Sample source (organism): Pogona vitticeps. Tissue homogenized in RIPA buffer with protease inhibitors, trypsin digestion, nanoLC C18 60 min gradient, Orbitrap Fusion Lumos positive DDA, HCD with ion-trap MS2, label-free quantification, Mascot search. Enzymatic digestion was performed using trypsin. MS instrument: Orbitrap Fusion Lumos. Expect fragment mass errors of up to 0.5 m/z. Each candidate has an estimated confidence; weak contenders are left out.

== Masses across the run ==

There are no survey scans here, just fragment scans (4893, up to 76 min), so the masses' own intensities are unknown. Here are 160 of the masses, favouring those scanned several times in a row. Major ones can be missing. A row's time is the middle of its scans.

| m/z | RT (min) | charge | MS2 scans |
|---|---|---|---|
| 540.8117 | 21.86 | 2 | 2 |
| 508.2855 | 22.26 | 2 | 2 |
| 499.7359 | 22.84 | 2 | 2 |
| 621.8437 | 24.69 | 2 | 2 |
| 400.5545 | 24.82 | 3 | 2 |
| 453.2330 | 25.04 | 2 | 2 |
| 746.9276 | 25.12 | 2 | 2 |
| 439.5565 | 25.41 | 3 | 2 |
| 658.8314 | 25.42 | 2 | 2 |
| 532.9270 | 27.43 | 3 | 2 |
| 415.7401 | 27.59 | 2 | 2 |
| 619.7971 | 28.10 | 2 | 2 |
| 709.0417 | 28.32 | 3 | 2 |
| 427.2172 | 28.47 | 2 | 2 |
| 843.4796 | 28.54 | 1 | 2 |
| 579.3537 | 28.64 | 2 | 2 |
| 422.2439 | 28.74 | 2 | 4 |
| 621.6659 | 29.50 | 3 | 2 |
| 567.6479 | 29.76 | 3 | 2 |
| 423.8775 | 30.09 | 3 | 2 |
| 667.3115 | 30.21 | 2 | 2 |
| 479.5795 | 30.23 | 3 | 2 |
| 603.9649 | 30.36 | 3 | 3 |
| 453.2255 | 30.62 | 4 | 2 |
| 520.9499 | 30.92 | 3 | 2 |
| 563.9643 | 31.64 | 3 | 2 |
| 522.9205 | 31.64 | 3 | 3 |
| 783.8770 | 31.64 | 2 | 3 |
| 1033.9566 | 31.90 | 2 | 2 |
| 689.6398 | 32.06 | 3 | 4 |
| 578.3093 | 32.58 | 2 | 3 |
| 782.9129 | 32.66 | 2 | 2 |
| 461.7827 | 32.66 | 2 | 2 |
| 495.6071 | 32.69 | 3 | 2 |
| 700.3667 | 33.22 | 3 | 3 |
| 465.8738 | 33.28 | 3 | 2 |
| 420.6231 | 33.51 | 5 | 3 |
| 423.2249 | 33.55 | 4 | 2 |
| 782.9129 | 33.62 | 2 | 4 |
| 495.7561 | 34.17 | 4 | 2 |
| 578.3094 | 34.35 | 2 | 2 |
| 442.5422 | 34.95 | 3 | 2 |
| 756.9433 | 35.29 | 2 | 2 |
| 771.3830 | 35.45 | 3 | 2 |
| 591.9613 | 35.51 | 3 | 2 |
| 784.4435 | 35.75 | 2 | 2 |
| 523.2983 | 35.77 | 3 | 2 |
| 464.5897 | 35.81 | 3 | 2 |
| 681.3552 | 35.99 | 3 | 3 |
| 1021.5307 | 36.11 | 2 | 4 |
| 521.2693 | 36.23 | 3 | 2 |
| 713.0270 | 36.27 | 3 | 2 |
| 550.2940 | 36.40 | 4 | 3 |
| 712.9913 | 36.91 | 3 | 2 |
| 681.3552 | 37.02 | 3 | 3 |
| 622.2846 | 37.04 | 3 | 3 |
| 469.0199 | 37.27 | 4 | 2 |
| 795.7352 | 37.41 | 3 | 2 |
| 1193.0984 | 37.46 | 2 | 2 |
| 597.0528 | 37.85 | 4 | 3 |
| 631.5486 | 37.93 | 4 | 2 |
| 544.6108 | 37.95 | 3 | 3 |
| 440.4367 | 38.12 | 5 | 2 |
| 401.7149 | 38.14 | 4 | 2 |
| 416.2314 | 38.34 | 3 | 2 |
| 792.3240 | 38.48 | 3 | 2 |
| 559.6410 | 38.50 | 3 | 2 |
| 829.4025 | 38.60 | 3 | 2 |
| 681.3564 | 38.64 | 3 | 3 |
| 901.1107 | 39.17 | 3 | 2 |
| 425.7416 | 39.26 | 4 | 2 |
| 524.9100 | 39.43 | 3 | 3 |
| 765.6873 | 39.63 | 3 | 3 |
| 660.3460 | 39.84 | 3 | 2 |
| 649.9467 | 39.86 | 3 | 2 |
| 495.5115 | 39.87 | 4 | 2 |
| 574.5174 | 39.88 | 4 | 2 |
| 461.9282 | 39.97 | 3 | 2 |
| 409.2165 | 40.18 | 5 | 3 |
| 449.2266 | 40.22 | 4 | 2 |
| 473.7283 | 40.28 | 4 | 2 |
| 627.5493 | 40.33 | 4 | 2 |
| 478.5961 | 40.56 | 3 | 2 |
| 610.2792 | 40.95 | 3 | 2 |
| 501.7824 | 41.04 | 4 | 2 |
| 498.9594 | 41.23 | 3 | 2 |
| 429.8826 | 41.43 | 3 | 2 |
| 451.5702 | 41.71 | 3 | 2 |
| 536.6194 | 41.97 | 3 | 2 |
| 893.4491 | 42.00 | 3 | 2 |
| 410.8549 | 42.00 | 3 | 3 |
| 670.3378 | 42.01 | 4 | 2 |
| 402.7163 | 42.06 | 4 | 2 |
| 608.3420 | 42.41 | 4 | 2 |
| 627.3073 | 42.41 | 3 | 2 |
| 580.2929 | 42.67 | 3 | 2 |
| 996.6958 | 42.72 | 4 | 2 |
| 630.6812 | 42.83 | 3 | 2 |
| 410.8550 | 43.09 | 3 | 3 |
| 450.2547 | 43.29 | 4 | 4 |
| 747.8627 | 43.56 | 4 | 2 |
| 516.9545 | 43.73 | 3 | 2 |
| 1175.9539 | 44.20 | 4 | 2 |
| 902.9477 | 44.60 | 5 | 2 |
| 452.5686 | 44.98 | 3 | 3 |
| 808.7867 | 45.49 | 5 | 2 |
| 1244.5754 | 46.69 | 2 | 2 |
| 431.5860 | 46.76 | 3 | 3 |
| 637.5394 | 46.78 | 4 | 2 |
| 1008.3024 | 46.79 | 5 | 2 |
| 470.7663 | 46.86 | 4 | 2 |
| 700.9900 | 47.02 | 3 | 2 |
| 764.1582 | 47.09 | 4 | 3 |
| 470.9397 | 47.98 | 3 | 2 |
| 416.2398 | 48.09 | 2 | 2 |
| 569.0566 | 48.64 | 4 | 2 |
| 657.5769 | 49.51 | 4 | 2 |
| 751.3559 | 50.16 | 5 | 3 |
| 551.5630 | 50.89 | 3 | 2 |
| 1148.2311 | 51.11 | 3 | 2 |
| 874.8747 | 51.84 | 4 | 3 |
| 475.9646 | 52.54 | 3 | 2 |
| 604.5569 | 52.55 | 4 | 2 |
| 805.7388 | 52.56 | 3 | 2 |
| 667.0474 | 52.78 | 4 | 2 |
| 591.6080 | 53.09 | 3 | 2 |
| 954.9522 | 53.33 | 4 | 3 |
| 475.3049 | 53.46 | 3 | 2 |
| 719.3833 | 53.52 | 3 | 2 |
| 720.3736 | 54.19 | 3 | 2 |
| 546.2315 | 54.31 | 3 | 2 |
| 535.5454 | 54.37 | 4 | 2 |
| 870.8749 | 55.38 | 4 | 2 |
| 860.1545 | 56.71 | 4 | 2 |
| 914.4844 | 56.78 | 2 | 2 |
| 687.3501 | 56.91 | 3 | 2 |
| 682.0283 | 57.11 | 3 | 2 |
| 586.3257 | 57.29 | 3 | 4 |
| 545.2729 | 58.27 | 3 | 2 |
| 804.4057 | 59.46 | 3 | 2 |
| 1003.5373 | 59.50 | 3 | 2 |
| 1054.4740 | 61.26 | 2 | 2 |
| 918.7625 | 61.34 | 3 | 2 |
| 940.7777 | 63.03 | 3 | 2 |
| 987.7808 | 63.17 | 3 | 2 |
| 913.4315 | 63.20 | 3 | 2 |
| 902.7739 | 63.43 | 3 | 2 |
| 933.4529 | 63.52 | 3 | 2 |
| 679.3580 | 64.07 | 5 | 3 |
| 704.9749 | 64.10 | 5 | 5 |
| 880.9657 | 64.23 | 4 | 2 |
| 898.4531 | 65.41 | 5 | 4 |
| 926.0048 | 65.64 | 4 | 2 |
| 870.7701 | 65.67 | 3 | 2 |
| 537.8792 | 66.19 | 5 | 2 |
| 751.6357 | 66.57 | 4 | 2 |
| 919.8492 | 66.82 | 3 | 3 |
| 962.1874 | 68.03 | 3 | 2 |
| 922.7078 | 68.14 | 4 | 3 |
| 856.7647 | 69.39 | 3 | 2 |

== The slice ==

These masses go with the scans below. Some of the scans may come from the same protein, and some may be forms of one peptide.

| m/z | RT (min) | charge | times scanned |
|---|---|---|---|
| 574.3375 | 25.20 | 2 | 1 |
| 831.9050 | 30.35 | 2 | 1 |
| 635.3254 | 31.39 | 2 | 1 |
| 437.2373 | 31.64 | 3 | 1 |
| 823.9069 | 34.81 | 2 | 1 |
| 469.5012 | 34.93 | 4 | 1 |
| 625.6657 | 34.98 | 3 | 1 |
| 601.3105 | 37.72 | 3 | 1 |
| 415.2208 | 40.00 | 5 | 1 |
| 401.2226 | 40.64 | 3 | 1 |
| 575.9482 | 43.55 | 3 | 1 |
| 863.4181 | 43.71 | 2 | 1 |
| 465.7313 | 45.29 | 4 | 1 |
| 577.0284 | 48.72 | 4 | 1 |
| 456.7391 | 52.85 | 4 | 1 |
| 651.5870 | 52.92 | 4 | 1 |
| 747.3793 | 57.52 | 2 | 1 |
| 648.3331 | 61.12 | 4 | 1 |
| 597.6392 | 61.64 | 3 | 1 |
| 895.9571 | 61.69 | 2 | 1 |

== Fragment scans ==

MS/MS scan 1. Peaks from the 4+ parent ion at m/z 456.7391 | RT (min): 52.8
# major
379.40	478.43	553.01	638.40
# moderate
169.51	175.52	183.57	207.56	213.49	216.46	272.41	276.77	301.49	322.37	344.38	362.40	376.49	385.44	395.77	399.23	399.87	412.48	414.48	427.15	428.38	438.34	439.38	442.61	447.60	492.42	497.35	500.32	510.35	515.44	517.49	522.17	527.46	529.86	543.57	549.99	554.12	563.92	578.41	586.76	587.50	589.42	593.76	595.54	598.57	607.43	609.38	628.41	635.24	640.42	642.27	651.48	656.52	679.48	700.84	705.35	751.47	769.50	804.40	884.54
What each peak is:
* 322.37 = y2
* 379.40 = y3
* 478.43 = y4
* 607.43 = y5
* 705.35 = b6
* 804.40 = b7
* 517.49 = b9++
* 553.01 = b10++
* 609.38 = b11++
Sequence: SKC(cam)EEAVKTAIEVGFR (0.99)
Protein: Aldo-keto reductase family 1 member C3-like isoform X1 (LOC110071445, A0ABM5GE16)

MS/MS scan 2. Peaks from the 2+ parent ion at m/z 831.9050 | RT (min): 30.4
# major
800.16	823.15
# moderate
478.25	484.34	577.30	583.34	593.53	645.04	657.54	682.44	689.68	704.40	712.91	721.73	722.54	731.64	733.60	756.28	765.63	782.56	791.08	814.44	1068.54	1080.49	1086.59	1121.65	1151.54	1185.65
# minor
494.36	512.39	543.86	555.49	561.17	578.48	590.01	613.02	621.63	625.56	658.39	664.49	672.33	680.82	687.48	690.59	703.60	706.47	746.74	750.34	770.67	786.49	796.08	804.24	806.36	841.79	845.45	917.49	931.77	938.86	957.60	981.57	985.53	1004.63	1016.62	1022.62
What each peak is:
* 478.25 = y4
* 577.30 = y5
* 706.47 = y6
* 981.57 = y8
* 1080.49 = y9
* 1151.54 = y10
* 645.04 = y11++
* 782.56 = y14++
* 512.39 = b5
* 583.34 = b6
* 682.44 = b7
* 957.60 = b9
* 1086.59 = b10
* 1185.65 = b11
* 593.53 = b11++
* 657.54 = b12++
* 765.63 = b14++
* 494.36 = b5-H2O
* 664.49 = b7-H2O
* 1068.54 = b10-H2O
* 484.34 = a5
* 823.15 = prec-H2O++
* 578.48 = y5 M+1
Sequence: VTSSHAVM(ox)KEVKESD (0.99)
Protein: Neurofilament medium polypeptide (NEFM, A0A6J0SBA8)

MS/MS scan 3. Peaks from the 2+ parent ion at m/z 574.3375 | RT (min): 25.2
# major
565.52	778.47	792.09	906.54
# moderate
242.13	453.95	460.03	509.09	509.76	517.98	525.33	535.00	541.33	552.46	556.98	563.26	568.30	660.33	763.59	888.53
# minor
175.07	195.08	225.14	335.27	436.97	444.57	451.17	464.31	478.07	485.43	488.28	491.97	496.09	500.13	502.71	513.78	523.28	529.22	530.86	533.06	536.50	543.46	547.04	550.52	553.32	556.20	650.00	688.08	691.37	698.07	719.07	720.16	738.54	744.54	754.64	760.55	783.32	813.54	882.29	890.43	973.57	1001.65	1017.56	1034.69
What each peak is:
* 335.27 = y3
* 464.31 = y4
* 563.26 = y5
* 691.37 = y6
* 778.47 = y7
* 906.54 = y8
* 453.95 = y8++
* 1034.69 = y9
* 517.98 = y9++
* 242.13 = b2
* 813.54 = b7
* 1001.65 = b9
* 760.55 = y7-H2O
* 888.53 = y8-H2O
* 1017.56 = y9-NH3
* 509.09 = y9-H2O++
* 225.14 = b2-NH3
* 568.30 = b5-NH3
* 973.57 = a9
* 565.52 = prec-H2O++
Sequence: IQKSKVESTK (0.99)
Protein: Neurofilament medium polypeptide (NEFM, A0A6J0SBA8)

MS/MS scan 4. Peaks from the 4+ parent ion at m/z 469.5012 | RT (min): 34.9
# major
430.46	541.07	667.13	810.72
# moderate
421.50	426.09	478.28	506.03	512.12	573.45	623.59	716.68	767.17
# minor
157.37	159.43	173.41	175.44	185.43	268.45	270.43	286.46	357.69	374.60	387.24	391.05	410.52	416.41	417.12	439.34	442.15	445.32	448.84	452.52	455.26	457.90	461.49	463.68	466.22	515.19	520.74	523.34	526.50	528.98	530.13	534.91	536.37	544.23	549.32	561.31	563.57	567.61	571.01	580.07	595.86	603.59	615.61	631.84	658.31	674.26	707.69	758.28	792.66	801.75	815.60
What each peak is:
* 580.07 = y10++
* 623.59 = y11++
* 667.13 = y12++
* 445.32 = y12+++
* 716.68 = y13++
* 478.28 = y13+++
* 767.17 = y14++
* 810.72 = y15++
* 541.07 = y15+++
* 573.45 = y16+++
* 426.09 = b5-H2O
Sequence: SAPSTVSSSYKRHLGAAR (0.99)
Protein: Neurofilament medium polypeptide (NEFM, A0A6J0SBA8)

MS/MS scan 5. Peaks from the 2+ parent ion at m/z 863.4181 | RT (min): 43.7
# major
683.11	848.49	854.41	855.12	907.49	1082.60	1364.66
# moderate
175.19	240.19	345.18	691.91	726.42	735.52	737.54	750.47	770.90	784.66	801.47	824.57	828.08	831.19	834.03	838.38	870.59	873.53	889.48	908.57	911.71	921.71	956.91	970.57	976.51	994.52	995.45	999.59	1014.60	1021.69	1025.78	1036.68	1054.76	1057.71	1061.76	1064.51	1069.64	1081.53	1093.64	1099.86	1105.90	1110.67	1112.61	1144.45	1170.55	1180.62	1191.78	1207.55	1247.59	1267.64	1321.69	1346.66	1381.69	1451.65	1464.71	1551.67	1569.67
What each peak is:
* 175.19 = y1
* 750.47 = y6
* 1110.67 = y9
* 1381.69 = y12
* 784.66 = y14++
* 828.08 = y15++
* 345.18 = b4
* 976.51 = b10
* 1191.78 = b12
* 1464.71 = b14
* 1551.67 = b15
* 889.48 = y7-NH3
* 1093.64 = y9-NH3
* 1180.62 = y10-NH3
* 1267.64 = y11-NH3
* 1364.66 = y12-NH3
* 1451.65 = y13-NH3
* 240.19 = b3-H2O
* 854.41 = prec-H2O++
Sequence: ASVSPSSGFRSQSWSR (0.99)
Protein: Neurofilament medium polypeptide (NEFM, A0A6J0SBA8)

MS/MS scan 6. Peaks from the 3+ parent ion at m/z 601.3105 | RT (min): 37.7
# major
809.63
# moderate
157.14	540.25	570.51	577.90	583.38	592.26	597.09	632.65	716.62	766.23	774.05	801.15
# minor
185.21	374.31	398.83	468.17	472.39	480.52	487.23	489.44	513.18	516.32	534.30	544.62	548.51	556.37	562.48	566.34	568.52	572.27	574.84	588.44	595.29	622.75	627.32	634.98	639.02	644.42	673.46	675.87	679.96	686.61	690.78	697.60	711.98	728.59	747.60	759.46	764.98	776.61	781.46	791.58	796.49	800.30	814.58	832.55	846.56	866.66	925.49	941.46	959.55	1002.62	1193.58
What each peak is:
* 374.31 = y3
* 489.44 = y4
* 673.46 = y6
* 1002.62 = y9
* 570.51 = y10++
* 634.98 = y11++
* 716.62 = y12++
* 774.05 = y13++
* 809.63 = y14++
* 540.25 = y14+++
* 577.90 = y15+++
* 185.21 = b2
* 534.30 = b5
* 800.30 = b7
* 814.58 = b15++
* 157.14 = a2 or y1-H2O
* 592.26 = b11-NH3++ or b11-H2O++
* 595.29 = prec-H2O+++
Sequence: ALADYEHSNKALDKAR (0.99)
Protein: Sorting nexin (SNX5, A0ABM5G9T9)

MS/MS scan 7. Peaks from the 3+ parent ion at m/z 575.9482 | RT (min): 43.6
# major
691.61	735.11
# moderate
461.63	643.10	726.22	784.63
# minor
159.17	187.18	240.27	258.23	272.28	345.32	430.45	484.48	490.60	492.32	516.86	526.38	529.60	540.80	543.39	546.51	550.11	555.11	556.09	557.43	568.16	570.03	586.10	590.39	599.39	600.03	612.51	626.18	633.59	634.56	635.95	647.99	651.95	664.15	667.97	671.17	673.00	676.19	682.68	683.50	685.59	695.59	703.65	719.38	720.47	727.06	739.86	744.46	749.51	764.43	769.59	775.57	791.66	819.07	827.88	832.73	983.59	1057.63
Same neutral mass as scan 5, in a different charge state and at about the same time. The peaks in common include that scan's b4, y14++ and y15++.
What each peak is:
* 643.10 = y11++
* 691.61 = y12++
* 461.63 = y12+++
* 735.11 = y13++
* 784.63 = y14++
* 827.88 = y15++
* 258.23 = b3
* 345.32 = b4
* 726.22 = y13-H2O++
* 240.27 = b3-H2O
Sequence: ASVSPSSGFRSQSWSR (0.99)
Protein: Neurofilament medium polypeptide (NEFM, A0A6J0SBA8)

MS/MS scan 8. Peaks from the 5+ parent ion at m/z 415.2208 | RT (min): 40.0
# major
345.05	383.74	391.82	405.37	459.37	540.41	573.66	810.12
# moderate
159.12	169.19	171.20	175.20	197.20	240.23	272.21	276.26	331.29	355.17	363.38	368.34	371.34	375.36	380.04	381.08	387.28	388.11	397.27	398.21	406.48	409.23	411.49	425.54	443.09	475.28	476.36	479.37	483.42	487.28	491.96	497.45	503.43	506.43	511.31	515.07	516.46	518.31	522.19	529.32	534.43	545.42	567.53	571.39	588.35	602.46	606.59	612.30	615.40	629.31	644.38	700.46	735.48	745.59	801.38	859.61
What each peak is:
* 175.20 = y1
* 331.29 = y3
* 459.37 = y4
* 588.35 = y5
* 735.48 = y6
* 368.34 = y6++
* 745.59 = y12++
* 497.45 = y12+++
* 810.12 = y13++
* 540.41 = y13+++
* 859.61 = y14++
* 573.66 = y14+++
* 606.59 = y15+++
* 159.12 = b2
* 355.17 = b4
* 483.42 = b9++
* 571.39 = y5-NH3
Sequence: ASPVVEERPEKDFEKGVR (0.99)
Protein: Leucine-rich repeat flightless-interacting protein 1 isoform X1 (LRRFIP1, A0ABM5EKB5)

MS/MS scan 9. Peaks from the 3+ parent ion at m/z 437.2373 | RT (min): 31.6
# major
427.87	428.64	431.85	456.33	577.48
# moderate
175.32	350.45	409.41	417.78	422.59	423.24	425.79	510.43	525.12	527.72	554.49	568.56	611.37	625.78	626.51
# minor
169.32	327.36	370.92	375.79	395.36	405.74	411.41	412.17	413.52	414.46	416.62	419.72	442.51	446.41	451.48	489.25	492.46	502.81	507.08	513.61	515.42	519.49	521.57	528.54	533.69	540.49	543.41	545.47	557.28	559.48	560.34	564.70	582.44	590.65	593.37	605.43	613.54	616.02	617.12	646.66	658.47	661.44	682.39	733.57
What each peak is:
* 175.32 = y1
* 409.41 = y3
* 510.43 = y4
* 611.37 = y5
* 427.87 = y7++
* 527.72 = y9++
* 577.48 = y10++
* 327.36 = b3
* 456.33 = b4
* 543.41 = b5
* 451.48 = b8++
* 525.12 = b9++
* 350.45 = b6++ or b9+++
* 568.56 = b10++ or y10-H2O++
Sequence: RVAESRTTFSR (0.99)
Protein: Neurofilament medium polypeptide (NEFM, A0A6J0SBA8)

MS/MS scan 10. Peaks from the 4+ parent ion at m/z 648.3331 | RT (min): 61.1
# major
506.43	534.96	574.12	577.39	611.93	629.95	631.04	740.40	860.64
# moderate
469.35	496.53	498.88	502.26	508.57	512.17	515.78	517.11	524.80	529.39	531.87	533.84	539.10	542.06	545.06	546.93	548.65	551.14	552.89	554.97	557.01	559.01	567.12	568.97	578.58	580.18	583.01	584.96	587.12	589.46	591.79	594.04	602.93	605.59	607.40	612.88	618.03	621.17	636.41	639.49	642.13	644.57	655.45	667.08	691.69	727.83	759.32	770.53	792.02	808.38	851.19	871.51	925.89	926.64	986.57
What each peak is:
* 506.43 = y4
* 577.39 = y5
* 740.40 = y6
* 871.51 = y7
* 986.57 = y8
* 860.64 = b18++
* 574.12 = b18+++
* 578.58 = y5 M+1
Sequence: AGHGAGKPTAKVIEEASDMYAFIAR (0.90)
Protein: Prolyl endopeptidase (PREP, A0A6J0SKL1)

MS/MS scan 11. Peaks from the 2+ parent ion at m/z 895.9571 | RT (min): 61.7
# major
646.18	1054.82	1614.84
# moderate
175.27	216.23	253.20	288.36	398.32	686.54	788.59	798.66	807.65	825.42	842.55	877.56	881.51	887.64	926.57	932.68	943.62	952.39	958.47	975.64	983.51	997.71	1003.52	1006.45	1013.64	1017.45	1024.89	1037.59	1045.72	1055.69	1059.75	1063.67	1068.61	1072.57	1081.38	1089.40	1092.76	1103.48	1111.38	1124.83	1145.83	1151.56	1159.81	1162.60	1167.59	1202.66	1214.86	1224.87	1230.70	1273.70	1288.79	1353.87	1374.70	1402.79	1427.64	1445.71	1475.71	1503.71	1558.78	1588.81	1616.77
What each peak is:
* 175.27 = y1
* 288.36 = y2
* 686.54 = y5
* 943.62 = y7
* 1072.57 = y8
* 646.18 = y10++
* 788.59 = y13++
* 216.23 = b2
* 1374.70 = b12
* 1503.71 = b13
* 1616.77 = b14
* 926.57 = y7-NH3
* 1202.66 = y9-NH3
* 1273.70 = y10-NH3
* 1445.71 = y12-NH3
* 1558.78 = y13-NH3
* 958.47 = b9-H2O
Sequence: SQLGDAFEQELRELR (0.99)
Protein: Neurofilament medium polypeptide (NEFM, A0A6J0SBA8)

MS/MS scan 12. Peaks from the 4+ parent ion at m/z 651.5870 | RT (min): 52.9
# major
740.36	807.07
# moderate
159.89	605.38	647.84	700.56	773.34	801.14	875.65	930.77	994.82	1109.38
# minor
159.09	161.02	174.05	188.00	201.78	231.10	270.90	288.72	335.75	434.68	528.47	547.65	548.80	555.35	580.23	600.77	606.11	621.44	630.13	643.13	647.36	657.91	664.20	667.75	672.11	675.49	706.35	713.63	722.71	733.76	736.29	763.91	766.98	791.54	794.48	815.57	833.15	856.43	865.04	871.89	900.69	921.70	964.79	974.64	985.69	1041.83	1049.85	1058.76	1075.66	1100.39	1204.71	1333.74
What each peak is:
* 675.49 = y6
* 974.64 = y9
* 1075.66 = y10
* 1204.71 = y11
* 1333.74 = y12
* 930.77 = y16++
* 994.82 = y17++
* 1109.38 = y19++
* 700.56 = b12++
* 815.57 = b14++
* 900.69 = b16++
* 875.65 = y8 or b8
Sequence: SVTVTQKMEEHEETVAEKLVSTK (0.99)
Protein: Neurofilament medium polypeptide (NEFM, A0A6J0SBA8)

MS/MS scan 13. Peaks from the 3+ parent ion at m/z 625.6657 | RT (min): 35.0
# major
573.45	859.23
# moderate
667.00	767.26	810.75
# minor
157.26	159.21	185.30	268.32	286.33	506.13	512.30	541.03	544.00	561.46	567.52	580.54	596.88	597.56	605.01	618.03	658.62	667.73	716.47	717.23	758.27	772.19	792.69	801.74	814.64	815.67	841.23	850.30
Same neutral mass as scan 4, in a different charge state and at about the same time. Shared peaks include that scan's y12++, y13++, y14++, y15++ and y16+++.
What each peak is:
* 667.00 = y12++
* 716.47 = y13++
* 767.26 = y14++
* 810.75 = y15++
* 859.23 = y16++
* 573.45 = y16+++
* 596.88 = y17+++
* 717.23 = b8
* 815.67 = b16++
Sequence: SAPSTVSSSYKRHLGAAR (0.90)
Protein: Neurofilament medium polypeptide (NEFM, A0A6J0SBA8)

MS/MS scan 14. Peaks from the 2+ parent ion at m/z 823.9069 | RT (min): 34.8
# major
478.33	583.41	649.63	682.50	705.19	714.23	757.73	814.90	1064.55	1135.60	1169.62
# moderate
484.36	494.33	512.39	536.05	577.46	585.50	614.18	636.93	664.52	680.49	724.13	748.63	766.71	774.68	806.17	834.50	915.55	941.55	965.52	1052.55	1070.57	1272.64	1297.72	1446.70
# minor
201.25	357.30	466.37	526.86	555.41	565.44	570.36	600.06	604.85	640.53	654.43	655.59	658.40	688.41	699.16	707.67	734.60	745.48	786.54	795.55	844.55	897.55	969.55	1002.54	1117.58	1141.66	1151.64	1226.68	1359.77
Compared with scan 2, this peptide measures about 16.00 Da lighter. The peaks in common include scan 2's b5, b6, b7, y4 and y5. Shifted by that mass, divided by the ion's charge: that scan's b9 to 941.55, b10 to 1070.57, b11 to 1169.62, b11++ to 585.50, b12++ to 649.63.
What each peak is:
* 478.33 = y4
* 577.46 = y5
* 834.50 = y7
* 965.52 = y8
* 1064.55 = y9
* 1135.60 = y10
* 1272.64 = y11
* 636.93 = y11++
* 1359.77 = y12
* 680.49 = y12++
* 1446.70 = y13
* 724.13 = y13++
* 774.68 = y14++
* 201.25 = b2
* 512.39 = b5
* 583.41 = b6
* 682.50 = b7
* 941.55 = b9
* 1070.57 = b10
* 536.05 = b10++
* 1169.62 = b11
* 585.50 = b11++
* 1297.72 = b12
* 649.63 = b12++
* 757.73 = b14++
* 688.41 = y6-H2O
* 1117.58 = y10-H2O
* 357.30 = b4-H2O
* 494.33 = b5-H2O
* 565.44 = b6-H2O
* 1052.55 = b10-H2O
* 1151.64 = b11-H2O
* 484.36 = a5
* 555.41 = a6
* 654.43 = a7
* 1141.66 = a11
* 814.90 = prec-H2O++
Sequence: VTSSHAVMKEVKESD (0.99)
Protein: Neurofilament medium polypeptide (NEFM, A0A6J0SBA8)

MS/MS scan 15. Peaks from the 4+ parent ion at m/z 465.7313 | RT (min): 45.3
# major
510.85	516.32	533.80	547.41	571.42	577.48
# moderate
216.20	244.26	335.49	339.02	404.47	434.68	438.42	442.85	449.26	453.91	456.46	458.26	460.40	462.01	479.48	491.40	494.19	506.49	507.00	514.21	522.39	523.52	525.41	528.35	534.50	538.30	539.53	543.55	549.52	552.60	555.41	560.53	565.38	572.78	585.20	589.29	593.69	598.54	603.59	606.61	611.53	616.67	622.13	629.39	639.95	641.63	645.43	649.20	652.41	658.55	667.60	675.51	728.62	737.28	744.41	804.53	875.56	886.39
What each peak is:
* 547.41 = y5
* 675.51 = y6
* 804.53 = y7
* 875.56 = y8
* 438.42 = y8++
* 667.60 = y12++
* 491.40 = y13+++
* 886.39 = b7
Sequence: MEEHEETVAEKLVSTK (0.99)
Protein: Neurofilament medium polypeptide (NEFM, A0A6J0SBA8)

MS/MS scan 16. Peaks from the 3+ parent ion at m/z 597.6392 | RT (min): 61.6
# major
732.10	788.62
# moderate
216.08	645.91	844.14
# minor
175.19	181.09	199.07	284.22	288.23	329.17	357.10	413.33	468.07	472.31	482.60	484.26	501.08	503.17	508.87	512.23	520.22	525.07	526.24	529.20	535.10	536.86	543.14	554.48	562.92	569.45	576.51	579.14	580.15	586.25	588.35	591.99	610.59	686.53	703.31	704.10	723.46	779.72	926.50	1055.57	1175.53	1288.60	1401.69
Same neutral mass as scan 11, at another charge and at about the same time. Recurring here: scan 11's b2, y2, y10++ and y13++.
What each peak is:
* 288.23 = y2
* 472.31 = y7++
* 536.86 = y8++
* 610.59 = y9++
* 645.91 = y10++
* 703.31 = y11++
* 732.10 = y12++
* 788.62 = y13++
* 216.08 = b2
* 329.17 = b3
* 591.99 = prec-H2O+++
Sequence: SQLGDAFEQELRELR (0.99)
Protein: Neurofilament medium polypeptide (NEFM, A0A6J0SBA8)

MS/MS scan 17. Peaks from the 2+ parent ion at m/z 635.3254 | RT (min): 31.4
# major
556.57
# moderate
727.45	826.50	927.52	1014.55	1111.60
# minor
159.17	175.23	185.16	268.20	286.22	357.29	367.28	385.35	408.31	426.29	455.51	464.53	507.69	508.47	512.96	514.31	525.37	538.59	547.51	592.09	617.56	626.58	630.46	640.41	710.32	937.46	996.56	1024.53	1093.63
Against scan 13, this peptide measures about 605.34 Da lighter. Shifted by that mass, divided by the ion's charge: scan 13's y14++ to 464.53 (y8++ here), y15++ to 507.69 (y9++ here), y16++ to 556.57 (y10++ here).
What each peak is:
* 640.41 = y5
* 727.45 = y6
* 826.50 = y7
* 927.52 = y8
* 464.53 = y8++
* 1014.55 = y9
* 507.69 = y9++
* 1111.60 = y10
* 556.57 = y10++
* 592.09 = y11++
* 159.17 = b2
* 286.22 = y2-NH3
* 455.51 = y8-H2O++
* 996.56 = y9-H2O
* 1093.63 = y10-H2O
* 547.51 = y10-H2O++
* 426.29 = b5-H2O
* 525.37 = b6-H2O
* 626.58 = prec-H2O++
Sequence: SAPSTVSSSYKR (0.99)
Protein: Neurofilament medium polypeptide (NEFM, A0A6J0SBA8)

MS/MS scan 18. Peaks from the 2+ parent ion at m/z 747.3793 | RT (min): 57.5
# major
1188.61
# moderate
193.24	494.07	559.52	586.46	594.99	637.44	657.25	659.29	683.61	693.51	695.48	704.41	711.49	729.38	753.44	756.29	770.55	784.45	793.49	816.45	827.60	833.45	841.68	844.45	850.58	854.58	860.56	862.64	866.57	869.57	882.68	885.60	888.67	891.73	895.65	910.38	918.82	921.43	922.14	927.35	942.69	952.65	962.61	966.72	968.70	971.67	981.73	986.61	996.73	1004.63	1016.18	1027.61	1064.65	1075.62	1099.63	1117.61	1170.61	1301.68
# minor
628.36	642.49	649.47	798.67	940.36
What each peak is:
* 193.24 = y2
* 586.46 = b5
* 770.55 = b7
* 885.60 = b8
* 986.61 = b9
* 1117.61 = b10
* 1188.61 = b11
* 1301.68 = b12
* 753.44 = b7-NH3
* 1099.63 = b10-H2O
* 1170.61 = b11-H2O
Sequence: SKLEQAIDTMALSS (0.99)
Protein: Plexin-A1 isoform X1 (PLXNA1, A0A6J0U8F1)

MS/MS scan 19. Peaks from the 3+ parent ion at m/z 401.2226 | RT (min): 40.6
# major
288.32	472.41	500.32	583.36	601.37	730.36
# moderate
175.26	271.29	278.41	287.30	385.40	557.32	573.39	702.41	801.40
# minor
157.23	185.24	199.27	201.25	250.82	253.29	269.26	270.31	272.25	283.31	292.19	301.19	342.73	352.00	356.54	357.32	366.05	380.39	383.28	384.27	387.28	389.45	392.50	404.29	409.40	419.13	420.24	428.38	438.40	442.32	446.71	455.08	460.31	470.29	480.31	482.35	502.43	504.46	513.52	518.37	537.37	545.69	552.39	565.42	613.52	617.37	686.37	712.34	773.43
What each peak is:
* 175.26 = y1
* 288.32 = y2
* 472.41 = y4
* 702.41 = y6
* 409.40 = y7++
* 385.40 = b3
* 500.32 = b4
* 730.36 = b6
* 801.40 = b7
* 157.23 = y1-H2O
* 271.29 = y2-NH3
* 384.27 = y3-NH3
* 253.29 = b2-NH3
* 482.35 = b4-H2O
* 583.36 = b5-H2O
* 601.37 = b5 or y5
Sequence: LRDDTEAIIR (0.99)
Protein: Neurofilament medium polypeptide (NEFM, A0A6J0SBA8)

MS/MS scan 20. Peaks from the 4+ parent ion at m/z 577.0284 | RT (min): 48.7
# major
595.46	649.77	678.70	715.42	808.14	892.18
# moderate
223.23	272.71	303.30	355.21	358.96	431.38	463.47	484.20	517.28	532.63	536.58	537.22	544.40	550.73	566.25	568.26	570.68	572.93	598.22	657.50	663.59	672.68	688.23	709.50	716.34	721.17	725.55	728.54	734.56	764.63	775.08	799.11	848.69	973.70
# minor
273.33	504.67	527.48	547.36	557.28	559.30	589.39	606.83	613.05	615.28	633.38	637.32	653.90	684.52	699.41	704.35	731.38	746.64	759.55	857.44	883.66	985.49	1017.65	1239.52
What each peak is:
* 303.30 = y3
* 431.38 = y4
* 544.40 = y5
* 272.71 = y5++
* 358.96 = y7++
* 725.55 = y13++
* 484.20 = y13+++
* 775.08 = y14++
* 517.28 = y14+++
* 848.69 = y15++
* 566.25 = y15+++
* 892.18 = y16++
* 595.46 = y16+++
* 973.70 = y17++
* 649.77 = y17+++
* 678.70 = y18+++
* 721.17 = y19+++
* 557.28 = b10++
* 527.48 = y5-NH3
* 699.41 = y7-NH3
Sequence: SGQSYSFVTRSEMEGDIKAGR (0.99)
Protein: MAGUK p55 subfamily member 2 isoform X1 (MPP2, A0A6J0TRR8)

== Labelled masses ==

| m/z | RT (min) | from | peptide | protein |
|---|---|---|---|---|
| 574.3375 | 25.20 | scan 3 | IQKSKVESTK | NEFM |
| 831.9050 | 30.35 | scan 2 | VTSSHAVM(ox)KEVKESD | NEFM |
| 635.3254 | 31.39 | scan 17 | SAPSTVSSSYKR | NEFM |
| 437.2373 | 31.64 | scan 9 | RVAESRTTFSR | NEFM |
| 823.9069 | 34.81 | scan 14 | VTSSHAVMKEVKESD | NEFM |
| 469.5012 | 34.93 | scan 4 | SAPSTVSSSYKRHLGAAR | NEFM |
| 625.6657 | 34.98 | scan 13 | SAPSTVSSSYKRHLGAAR | NEFM |
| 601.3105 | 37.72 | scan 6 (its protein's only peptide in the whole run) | ALADYEHSNKALDKAR | SNX5 (rests on one peptide) |
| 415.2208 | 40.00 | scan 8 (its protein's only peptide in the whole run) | ASPVVEERPEKDFEKGVR | LRRFIP1 (rests on one peptide) |
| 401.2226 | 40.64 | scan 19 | LRDDTEAIIR | NEFM |
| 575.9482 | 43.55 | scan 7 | ASVSPSSGFRSQSWSR | NEFM |
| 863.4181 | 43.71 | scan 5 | ASVSPSSGFRSQSWSR | NEFM |
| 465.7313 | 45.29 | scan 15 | MEEHEETVAEKLVSTK | NEFM |
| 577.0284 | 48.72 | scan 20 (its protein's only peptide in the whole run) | SGQSYSFVTRSEMEGDIKAGR | MPP2 (rests on one peptide) |
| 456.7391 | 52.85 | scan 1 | SKC(cam)EEAVKTAIEVGFR | Aldo-keto reductase family 1 member C3-like isoform X1 (A0ABM5GE16) |
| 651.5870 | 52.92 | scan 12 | SVTVTQKMEEHEETVAEKLVSTK | NEFM |
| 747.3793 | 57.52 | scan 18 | SKLEQAIDTMALSS | PLXNA1 |
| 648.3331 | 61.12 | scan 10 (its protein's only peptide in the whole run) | AGHGAGKPTAKVIEEASDMYAFIAR | PREP (rests on one peptide) |
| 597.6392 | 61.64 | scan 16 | SQLGDAFEQELRELR | NEFM |
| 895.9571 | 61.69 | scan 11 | SQLGDAFEQELRELR | NEFM |

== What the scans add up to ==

- Scans 2, 3, 4, 5, 7, 9, 11, 12, 13, 14, 15, 16, 17 and 19: 10 peptides of Neurofilament medium polypeptide (NEFM, A0A6J0SBA8). These scans cover residues 15-59, 139-153, 190-199, 433-442, 897-919 and 924-938 of its 938 residues.